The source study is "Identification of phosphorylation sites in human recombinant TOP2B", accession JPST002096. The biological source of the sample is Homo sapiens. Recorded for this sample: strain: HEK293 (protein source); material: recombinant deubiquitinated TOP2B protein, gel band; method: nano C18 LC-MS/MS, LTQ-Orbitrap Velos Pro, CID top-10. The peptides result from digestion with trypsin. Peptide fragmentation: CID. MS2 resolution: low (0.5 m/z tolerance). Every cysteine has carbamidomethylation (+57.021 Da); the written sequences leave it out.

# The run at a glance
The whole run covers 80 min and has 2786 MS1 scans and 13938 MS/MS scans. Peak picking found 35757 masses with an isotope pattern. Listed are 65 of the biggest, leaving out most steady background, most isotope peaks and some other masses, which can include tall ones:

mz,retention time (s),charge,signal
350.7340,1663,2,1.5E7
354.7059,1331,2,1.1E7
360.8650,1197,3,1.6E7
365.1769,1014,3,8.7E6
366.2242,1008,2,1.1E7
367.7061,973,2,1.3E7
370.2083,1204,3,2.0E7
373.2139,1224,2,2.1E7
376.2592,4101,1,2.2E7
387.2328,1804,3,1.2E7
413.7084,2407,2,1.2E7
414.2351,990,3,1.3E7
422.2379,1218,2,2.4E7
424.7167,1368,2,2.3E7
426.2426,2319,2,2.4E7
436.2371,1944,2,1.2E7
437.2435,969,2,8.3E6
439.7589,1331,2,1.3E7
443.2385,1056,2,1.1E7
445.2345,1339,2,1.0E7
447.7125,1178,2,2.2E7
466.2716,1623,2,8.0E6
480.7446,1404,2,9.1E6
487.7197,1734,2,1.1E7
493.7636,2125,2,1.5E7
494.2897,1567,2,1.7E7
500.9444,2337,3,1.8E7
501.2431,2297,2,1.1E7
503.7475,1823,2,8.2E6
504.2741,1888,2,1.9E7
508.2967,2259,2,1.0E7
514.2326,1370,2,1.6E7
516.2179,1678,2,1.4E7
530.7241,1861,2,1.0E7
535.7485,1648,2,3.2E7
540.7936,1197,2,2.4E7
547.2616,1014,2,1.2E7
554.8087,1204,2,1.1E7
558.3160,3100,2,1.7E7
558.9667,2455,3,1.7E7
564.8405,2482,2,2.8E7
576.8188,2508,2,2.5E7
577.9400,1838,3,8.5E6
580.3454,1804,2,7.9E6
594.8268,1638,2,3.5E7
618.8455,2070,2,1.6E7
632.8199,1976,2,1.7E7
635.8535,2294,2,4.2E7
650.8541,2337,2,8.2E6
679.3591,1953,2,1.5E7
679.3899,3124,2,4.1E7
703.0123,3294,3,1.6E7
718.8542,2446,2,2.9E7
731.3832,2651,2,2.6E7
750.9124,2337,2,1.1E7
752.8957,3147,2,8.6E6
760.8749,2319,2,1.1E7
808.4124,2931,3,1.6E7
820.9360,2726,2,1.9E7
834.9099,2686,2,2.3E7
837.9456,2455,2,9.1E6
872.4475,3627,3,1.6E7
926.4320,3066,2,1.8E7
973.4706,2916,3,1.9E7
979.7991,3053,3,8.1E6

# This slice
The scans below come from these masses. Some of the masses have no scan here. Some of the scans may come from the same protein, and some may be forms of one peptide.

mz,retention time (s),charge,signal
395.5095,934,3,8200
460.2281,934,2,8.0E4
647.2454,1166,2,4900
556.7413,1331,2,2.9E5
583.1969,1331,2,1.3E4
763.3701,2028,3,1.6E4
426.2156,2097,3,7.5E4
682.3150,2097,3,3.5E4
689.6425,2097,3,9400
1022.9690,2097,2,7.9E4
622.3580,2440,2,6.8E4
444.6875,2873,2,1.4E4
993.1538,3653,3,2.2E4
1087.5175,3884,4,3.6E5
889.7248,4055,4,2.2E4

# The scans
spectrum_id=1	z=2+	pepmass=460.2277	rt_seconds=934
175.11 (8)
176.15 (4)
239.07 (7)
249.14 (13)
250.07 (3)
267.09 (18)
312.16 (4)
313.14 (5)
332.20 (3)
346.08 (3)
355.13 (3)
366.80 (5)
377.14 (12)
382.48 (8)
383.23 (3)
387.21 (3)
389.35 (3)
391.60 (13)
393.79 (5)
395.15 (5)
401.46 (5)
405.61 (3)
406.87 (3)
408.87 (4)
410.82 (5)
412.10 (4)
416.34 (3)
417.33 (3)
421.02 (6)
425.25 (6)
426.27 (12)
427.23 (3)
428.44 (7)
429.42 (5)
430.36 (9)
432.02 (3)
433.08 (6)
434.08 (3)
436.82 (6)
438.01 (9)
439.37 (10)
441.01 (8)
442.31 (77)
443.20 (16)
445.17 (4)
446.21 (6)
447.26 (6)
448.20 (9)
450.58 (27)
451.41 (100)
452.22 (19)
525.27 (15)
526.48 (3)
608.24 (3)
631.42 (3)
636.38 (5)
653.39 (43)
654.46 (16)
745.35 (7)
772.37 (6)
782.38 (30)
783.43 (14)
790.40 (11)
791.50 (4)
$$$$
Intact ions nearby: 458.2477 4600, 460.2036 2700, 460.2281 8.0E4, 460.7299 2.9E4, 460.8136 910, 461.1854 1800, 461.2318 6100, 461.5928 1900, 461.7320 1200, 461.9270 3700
Ions assigned: 175.11: y1, 239.07: a2, 249.14: b2-H2O, 267.09: b2, 312.16: y2, 377.14: b3-H2O, 391.60: y6^2+, 395.15: b3, 426.27: y3, 427.23: y3 M+1, 451.41: precursor-H2O^2+, 525.27: y4, 608.24: b5, 636.38: y5-NH3, 653.39: y5, 654.46: y5 M+1, 745.35: b6, 782.38: y6, 783.43: y6 M+1
Interpretation: HEQVNHR (prob. 99%)
From: DNA topoisomerase 2-alpha (TOP2A, P11388)

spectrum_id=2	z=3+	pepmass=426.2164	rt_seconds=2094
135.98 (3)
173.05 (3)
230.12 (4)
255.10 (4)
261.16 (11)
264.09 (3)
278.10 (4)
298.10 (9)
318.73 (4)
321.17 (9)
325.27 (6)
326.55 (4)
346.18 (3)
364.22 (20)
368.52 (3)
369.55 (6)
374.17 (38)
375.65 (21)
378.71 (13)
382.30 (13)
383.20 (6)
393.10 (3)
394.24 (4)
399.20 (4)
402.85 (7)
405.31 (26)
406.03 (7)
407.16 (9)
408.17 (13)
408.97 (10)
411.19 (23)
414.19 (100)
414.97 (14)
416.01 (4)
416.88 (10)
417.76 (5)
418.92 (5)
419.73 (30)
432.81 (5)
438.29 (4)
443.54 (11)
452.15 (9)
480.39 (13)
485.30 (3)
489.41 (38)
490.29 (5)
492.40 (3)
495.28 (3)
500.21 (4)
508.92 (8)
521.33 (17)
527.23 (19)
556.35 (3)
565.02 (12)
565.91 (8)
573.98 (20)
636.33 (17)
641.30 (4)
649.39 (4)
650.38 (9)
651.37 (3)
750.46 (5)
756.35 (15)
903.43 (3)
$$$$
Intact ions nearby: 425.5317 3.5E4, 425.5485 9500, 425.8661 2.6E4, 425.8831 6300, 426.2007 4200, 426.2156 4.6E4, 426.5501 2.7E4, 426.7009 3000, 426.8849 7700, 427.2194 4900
Ions assigned: 261.16: b4^2+, 264.09: y5^2+, 298.10: y3-NH3, 325.27: b5^2+, 374.17: b3, 375.65: b6^2+, 378.71: y7^2+, 414.19: y4, 452.15: y8^2+, 521.33: b9-H2O^2+ or b4, 527.23: y5, 756.35: y7, 903.43: y8
Interpretation: EM[+15.9949]PM[+15.9949]QTLVPAK (prob. 60%) / EMP[+15.9949]M[+15.9949]QTLVPAK (prob. 10%) / something else (prob. 30%)
The peaks do not settle the modification site.
From: Prosaposin (PSAP, P07602), if the peptide is right

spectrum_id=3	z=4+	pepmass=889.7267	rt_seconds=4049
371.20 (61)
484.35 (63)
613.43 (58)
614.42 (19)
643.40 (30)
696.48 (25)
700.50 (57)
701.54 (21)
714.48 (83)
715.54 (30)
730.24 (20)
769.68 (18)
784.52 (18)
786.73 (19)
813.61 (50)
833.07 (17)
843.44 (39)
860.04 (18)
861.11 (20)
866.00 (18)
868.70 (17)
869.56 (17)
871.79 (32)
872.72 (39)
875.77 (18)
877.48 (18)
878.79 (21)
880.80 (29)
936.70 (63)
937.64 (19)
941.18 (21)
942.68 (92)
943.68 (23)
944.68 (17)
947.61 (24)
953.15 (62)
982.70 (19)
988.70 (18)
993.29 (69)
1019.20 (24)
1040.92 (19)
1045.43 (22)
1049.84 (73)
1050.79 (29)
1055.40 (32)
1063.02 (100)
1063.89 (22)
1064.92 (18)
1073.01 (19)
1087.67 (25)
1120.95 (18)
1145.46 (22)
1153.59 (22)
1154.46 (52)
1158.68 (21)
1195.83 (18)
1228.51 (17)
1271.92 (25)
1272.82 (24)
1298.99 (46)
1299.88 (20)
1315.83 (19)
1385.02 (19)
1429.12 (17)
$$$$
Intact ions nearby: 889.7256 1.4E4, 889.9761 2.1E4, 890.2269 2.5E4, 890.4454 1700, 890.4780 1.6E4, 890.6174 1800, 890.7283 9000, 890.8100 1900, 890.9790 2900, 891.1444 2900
Ions assigned: 371.20: y3, 484.35: y4, 613.43: y5, 614.42: y5 M+1, 643.40: b6, 696.48: b7-H2O, 700.50: y6, 701.54: y6 M+1, 714.48: b7, 715.54: b7 M+1, 730.24: y13^2+, 786.73: y14^2+, 813.61: y7, 878.79: y16^2+, 936.70: b18^2+, 942.68: y8, 943.68: y8 M+1, 993.29: b19^2+, 1049.84: b20^2+, 1055.40: y9, 1298.99: b25-H2O^2+, 1315.83: b12, 1429.12: b27^2+
Interpretation: GTIEELAPNQYVISGEVAILNSTTIEISELPVR (prob. 90%)
From: DNA topoisomerase 2-alpha (TOP2A, P11388)

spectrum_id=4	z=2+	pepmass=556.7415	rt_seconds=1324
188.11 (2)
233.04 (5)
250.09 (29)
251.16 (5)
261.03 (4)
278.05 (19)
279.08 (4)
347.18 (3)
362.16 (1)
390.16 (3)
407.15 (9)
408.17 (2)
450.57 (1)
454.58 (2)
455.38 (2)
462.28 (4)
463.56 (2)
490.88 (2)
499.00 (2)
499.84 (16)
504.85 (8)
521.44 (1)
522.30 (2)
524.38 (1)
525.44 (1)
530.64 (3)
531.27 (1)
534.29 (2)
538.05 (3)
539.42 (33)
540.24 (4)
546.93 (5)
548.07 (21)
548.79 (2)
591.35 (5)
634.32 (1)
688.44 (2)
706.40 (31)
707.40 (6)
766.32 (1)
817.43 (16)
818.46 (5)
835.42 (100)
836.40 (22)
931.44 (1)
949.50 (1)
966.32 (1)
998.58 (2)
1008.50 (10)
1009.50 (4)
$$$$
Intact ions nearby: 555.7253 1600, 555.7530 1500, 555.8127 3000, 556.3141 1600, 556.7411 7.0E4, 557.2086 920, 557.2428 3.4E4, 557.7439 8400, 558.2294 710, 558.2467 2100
Ions assigned: 250.09: a2, 261.03: b2-NH3, 278.05: b2, 347.18: y3, 390.16: b3-NH3, 407.15: b3, 408.17: b3 M+1, 462.28: y4, 499.84: y8^2+, 522.30: b4, 548.07: precursor-H2O^2+, 591.35: y5, 688.44: y6-H2O, 706.40: y6, 707.40: y6 M+1, 766.32: b6, 817.43: y7-H2O, 835.42: y7, 836.40: y7 M+1
Interpretation: NYEDEDSLK (prob. 99%)
From: DNA topoisomerase 2-alpha (TOP2A, P11388)

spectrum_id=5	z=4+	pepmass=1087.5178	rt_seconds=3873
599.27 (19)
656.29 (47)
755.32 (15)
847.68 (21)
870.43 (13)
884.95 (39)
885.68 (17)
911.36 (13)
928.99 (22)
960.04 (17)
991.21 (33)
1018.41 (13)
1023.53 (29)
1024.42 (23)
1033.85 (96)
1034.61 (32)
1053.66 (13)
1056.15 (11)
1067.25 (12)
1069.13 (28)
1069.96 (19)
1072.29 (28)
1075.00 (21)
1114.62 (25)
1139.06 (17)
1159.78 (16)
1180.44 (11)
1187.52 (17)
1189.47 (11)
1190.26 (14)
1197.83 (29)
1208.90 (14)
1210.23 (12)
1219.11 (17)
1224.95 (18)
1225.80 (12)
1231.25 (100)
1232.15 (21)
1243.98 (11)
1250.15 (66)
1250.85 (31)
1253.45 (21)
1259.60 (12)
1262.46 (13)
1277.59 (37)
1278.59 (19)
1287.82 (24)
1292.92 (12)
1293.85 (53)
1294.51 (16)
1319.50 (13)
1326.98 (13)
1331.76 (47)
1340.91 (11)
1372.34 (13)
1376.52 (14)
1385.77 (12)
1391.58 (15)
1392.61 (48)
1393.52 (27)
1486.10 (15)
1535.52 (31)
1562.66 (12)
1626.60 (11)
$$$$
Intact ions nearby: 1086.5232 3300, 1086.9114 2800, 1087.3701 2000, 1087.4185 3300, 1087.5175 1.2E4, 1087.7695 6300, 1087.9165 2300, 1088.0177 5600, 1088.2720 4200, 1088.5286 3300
Ions assigned: -
Interpretation: unidentified

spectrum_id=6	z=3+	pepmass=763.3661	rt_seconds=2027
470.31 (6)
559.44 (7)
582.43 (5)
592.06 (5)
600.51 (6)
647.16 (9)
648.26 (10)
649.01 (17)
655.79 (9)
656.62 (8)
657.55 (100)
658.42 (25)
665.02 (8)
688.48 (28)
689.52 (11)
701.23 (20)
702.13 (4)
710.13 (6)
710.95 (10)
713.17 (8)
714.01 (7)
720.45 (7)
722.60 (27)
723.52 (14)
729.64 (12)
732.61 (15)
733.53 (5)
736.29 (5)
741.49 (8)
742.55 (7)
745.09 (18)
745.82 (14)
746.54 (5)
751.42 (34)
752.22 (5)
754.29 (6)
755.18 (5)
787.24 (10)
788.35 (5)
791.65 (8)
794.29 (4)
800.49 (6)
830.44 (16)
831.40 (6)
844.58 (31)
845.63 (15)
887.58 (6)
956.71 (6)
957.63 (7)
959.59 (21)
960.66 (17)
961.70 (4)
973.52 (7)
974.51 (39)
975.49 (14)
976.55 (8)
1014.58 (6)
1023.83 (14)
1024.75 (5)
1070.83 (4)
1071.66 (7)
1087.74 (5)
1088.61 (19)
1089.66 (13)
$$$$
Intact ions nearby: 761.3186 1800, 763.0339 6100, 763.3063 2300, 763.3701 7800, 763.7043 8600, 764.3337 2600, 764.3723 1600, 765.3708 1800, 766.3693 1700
Ions assigned: 559.44: y5, 582.43: b5-H2O, 649.01: y12-H2O^2+, 657.55: y12^2+, 688.48: y6, 689.52: y6 M+1, 751.42: b14^2+, 830.44: b7, 831.40: b7 M+1, 844.58: y8, 845.63: y8 M+1, 887.58: b8, 959.59: y9, 960.66: y9 M+1, 974.51: b9, 975.49: b9 M+1, 1088.61: y10, 1089.66: y10 M+1
Interpretation: IKNEN[+0.9840]TEGSPQ[+0.9840]EDGVELEGLK (prob. 35%) / IKN[+0.9840]ENTEGSPQEDGVELEGLK isolated at M+1 (prob. 25%) / IKN[+0.9840]ENTEGSPQ[+0.9840]EDGVELEGLK (prob. 25%) / IKN[+0.9840]EN[+0.9840]TEGSPQEDGVELEGLK (prob. 10%)
From: DNA topoisomerase 2-alpha (TOP2A, P11388)

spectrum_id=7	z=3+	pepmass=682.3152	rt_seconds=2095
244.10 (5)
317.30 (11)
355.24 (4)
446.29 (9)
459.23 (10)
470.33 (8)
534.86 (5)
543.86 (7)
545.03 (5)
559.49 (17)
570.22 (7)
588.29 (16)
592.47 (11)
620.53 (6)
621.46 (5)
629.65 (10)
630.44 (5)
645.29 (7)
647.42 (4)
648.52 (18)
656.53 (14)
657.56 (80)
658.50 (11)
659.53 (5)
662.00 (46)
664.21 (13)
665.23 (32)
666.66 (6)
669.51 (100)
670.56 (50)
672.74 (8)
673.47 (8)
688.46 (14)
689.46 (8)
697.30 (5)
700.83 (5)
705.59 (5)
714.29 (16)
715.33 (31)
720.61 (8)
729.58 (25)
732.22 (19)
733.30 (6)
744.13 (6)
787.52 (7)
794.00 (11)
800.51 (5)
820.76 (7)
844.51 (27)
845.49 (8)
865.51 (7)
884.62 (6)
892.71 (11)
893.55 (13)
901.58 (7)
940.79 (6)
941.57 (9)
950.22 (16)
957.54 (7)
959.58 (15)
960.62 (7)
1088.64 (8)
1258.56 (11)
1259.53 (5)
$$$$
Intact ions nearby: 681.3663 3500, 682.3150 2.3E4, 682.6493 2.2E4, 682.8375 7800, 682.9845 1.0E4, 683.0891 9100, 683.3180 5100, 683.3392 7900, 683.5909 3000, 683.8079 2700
Ions assigned: 244.10: b2, 317.30: y3, 446.29: y4, 459.23: b4, 470.33: b9-H2O^2+, 534.86: b10-H2O^2+, 543.86: b10^2+, 559.49: y5, 570.22: b5-H2O, 588.29: b5, 592.47: b11-H2O^2+, 629.65: b12^2+, 645.29: b6, 648.52: y12-H2O^2+, 657.56: y12^2+, 688.46: y6, 689.46: y6 M+1, 700.83: y13^2+, 714.29: b7-H2O, 715.33: b7-NH3, 720.61: y14-H2O^2+, 729.58: y14^2+, 732.22: b7, 733.30: b7 M+1, 787.52: y7, 794.00: y15^2+, 800.51: b15^2+, 844.51: y8, 845.49: y8 M+1, 884.62: b17-H2O^2+, 893.55: b17^2+, 901.58: y17^2+, 950.22: b18^2+, 959.58: y9, 960.62: y9 M+1, 1088.64: y10, 1258.56: b12, 1259.53: b12 M+1
Interpretation: NENTEGSPQEDGVELEGLK (prob. 99%)
From: DNA topoisomerase 2-alpha (TOP2A, P11388)

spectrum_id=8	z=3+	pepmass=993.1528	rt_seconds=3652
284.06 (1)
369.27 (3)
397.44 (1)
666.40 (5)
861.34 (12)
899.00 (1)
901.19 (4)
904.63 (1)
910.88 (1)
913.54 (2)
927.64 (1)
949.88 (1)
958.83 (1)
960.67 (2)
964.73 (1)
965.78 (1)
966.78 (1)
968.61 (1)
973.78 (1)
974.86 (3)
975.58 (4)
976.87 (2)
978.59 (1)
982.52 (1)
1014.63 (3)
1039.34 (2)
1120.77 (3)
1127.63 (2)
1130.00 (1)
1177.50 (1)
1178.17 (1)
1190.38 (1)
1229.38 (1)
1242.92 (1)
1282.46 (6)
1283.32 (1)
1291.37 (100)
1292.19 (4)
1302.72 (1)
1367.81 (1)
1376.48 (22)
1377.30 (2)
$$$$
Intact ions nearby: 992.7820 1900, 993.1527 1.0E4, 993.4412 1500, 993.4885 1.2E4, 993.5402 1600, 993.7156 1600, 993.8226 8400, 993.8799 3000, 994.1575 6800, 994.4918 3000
Ions assigned: -
Interpretation: no reliable match

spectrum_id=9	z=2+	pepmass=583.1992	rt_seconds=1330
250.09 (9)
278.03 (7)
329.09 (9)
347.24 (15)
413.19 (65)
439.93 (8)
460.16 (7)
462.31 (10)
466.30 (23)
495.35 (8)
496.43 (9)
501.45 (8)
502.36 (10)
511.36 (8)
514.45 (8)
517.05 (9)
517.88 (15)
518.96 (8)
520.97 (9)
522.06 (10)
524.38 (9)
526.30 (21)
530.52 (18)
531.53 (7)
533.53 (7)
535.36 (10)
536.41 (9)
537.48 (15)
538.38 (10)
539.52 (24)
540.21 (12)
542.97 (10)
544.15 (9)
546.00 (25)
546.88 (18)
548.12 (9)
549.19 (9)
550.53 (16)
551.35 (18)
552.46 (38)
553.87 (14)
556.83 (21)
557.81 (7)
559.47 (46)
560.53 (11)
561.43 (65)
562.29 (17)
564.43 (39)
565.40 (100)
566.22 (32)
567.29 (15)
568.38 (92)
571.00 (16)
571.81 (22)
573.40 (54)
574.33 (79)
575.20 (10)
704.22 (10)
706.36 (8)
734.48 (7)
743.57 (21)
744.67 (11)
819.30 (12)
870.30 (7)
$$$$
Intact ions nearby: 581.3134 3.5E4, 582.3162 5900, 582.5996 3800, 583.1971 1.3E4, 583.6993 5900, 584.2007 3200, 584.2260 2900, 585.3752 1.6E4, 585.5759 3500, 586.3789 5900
Compared with scan 4, the neutral mass is about 52.92 Da heavier. Shared peaks include that scan's b2, y3, y4 and y6. Moved by the same mass, divided by the ion's charge: that scan's b3 to 460.16, b6 to 819.30, y8^2+ to 526.30.
Ions assigned: 250.09: a2, 278.03: b2, 347.24: y3, 460.16: b3, 462.31: y4, 526.30: y8^2+, 574.33: precursor-H2O^2+, 704.22: b5, 706.36: y6, 819.30: b6, 870.30: y7-H2O
Interpretation: NYEDEDSLK with an iron(III) ion in place of three protons (+52.911 Da) (unlocalised) (prob. 90%)
From: DNA topoisomerase 2-alpha (TOP2A, P11388)

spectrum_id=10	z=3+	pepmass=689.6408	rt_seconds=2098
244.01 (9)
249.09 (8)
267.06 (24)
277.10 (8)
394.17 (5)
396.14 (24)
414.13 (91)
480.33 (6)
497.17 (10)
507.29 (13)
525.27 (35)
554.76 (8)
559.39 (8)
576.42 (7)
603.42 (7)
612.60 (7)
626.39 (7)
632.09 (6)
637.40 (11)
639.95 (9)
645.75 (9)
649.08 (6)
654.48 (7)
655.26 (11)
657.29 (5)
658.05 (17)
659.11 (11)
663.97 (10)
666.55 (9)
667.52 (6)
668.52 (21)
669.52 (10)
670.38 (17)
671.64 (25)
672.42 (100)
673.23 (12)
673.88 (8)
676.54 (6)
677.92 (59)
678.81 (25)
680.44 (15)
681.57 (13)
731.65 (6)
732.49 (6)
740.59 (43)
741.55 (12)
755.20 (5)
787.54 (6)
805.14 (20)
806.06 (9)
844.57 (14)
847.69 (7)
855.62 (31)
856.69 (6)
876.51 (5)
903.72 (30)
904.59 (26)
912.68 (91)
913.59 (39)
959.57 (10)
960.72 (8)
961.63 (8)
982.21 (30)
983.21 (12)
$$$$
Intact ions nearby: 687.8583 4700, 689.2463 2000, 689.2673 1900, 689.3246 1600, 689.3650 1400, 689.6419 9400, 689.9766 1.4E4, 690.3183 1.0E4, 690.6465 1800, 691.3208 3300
Relative to scan 7, the neutral mass is about 21.98 Da heavier. Recurring here: that scan's b2, y5, y7, y8 and y9. Shifted by that mass, divided by the ion's charge: that scan's b10^2+ to 554.76, y12^2+ to 668.52, y14^2+ to 740.59, y15^2+ to 805.14, y17^2+ to 912.68.
Ions assigned: 244.01: b2, 480.33: y9^2+, 554.76: b10^2+, 559.39: y5, 668.52: y12^2+, 670.38: y6-H2O, 740.59: y14^2+, 787.54: y7, 805.14: y15^2+, 844.57: y8, 855.62: y16^2+, 912.68: y17^2+, 959.57: y9, 960.72: y9 M+1
Interpretation: NENTEGSPQEDGVELEGLK, carrying a sodium ion in place of a proton (+21.982 Da) at an undetermined site (prob. 90%)
From: DNA topoisomerase 2-alpha (TOP2A, P11388)

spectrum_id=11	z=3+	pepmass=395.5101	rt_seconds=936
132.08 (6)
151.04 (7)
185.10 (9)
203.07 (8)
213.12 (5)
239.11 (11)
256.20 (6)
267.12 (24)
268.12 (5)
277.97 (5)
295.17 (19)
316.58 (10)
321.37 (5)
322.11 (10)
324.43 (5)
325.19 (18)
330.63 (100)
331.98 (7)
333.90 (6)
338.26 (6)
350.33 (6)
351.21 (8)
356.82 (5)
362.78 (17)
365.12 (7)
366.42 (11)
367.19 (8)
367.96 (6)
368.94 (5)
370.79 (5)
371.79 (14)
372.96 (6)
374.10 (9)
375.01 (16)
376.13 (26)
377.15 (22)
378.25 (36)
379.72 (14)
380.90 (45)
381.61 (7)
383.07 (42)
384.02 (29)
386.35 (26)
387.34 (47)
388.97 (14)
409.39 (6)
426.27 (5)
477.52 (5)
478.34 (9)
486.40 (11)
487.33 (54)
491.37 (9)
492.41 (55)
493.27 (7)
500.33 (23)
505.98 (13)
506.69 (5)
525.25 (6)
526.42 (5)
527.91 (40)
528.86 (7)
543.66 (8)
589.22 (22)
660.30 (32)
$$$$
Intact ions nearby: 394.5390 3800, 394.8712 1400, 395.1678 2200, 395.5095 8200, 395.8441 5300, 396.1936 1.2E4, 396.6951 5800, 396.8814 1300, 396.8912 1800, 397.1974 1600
Relative to scan 1, the neutral mass is about 265.07 Da heavier. The two peak together, so the shorter may have broken off the longer in the ion source. Shared peaks include scan 1's y3 and y4. Moved by the same mass: scan 1's b3 to 660.30 (b5 here).
Ions assigned: 185.10: a2, 213.12: b2, 295.17: y2-NH3, 330.63: b5^2+, 350.33: b3, 362.78: y8^3+, 426.27: y3, 505.98: b8^2+, 525.25: y4, 660.30: b5
Interpretation: VIHEQVNHR with an iron(III) ion in place of three protons (+52.911 Da); the site is not settled (prob. 90%)
From: DNA topoisomerase 2-alpha (TOP2A, P11388)

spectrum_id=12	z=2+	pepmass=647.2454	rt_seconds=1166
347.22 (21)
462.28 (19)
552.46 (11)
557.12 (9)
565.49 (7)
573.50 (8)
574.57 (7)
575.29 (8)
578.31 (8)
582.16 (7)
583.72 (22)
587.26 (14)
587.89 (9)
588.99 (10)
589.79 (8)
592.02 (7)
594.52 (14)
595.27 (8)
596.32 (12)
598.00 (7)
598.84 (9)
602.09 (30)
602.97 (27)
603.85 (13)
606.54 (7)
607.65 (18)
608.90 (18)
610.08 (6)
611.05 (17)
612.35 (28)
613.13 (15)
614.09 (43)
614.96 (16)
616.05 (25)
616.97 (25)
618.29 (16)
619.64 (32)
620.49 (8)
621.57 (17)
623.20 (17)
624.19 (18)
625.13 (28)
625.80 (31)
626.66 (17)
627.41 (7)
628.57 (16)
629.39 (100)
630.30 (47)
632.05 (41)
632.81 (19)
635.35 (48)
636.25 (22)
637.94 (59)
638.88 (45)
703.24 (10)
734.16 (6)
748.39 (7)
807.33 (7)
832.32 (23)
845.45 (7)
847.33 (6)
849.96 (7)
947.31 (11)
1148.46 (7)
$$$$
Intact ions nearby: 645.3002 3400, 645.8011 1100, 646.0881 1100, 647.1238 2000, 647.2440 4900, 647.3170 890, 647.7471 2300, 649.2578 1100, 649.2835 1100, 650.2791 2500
Ions assigned: 347.22: y3, 462.28: y4, 637.94: precursor-H2O^2+, 703.24: b5, 832.32: b6, 947.31: b7, 1148.46: y9-NH3
Interpretation: KNYEDEDSLK, carrying an iron(III) ion in place of three protons (+52.911 Da) at an undetermined site (prob. 25%) / something else (prob. 75%)
From: DNA topoisomerase 2-alpha (TOP2A, P11388), if the peptide is right

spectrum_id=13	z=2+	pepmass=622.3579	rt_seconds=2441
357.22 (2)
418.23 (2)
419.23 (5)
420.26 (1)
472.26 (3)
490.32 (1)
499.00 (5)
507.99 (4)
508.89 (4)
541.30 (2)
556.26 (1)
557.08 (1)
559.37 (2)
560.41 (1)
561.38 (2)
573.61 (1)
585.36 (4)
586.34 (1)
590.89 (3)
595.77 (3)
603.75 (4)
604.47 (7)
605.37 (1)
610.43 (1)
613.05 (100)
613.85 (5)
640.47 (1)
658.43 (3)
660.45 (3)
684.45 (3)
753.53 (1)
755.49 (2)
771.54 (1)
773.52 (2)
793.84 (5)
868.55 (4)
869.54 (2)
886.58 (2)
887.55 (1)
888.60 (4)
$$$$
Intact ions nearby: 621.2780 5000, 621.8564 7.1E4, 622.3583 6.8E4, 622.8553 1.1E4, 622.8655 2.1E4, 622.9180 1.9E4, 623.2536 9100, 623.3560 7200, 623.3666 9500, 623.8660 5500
Ions assigned: -
Interpretation: none found

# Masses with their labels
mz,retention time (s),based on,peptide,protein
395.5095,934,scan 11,VIHEQVNHR with an iron(III) ion in place of three protons (+52.911 Da) (unlocalised),TOP2A
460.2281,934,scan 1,HEQVNHR,TOP2A
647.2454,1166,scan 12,KNYEDEDSLK with an iron(III) ion in place of three protons (+52.911 Da); the site is not settled (only a guess),"TOP2A, if the peptide is right"
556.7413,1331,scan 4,NYEDEDSLK,TOP2A
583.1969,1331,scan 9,"NYEDEDSLK plus an iron(III) ion in place of three protons (+52.911 Da), site not determined",TOP2A
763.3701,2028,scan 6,IKNEN[+0.9840]TEGSPQ[+0.9840]EDGVELEGLK (modification uncertain),TOP2A
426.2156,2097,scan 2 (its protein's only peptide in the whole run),EM[+15.9949]PM[+15.9949]QTLVPAK (uncertain),"PSAP, if the peptide is right (rests on one peptide)"
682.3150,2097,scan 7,NENTEGSPQEDGVELEGLK,TOP2A
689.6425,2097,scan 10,NENTEGSPQEDGVELEGLK with a sodium ion in place of a proton (+21.982 Da) (unlocalised),TOP2A
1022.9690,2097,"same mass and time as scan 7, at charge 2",NENTEGSPQEDGVELEGLK,TOP2A
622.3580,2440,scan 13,unassigned,-
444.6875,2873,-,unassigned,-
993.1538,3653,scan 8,unassigned,-
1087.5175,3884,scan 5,unassigned,-
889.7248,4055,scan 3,GTIEELAPNQYVISGEVAILNSTTIEISELPVR,TOP2A

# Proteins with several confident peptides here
- Scans 1, 3, 4, 6, 7, 9, 10 and 11: 6 peptides of DNA topoisomerase 2-alpha (TOP2A, P11388). These scans cover residues 288-296, 521-529, 897-929 and 1239-1259 of its 1531 residues. Scan 12 may belong here too.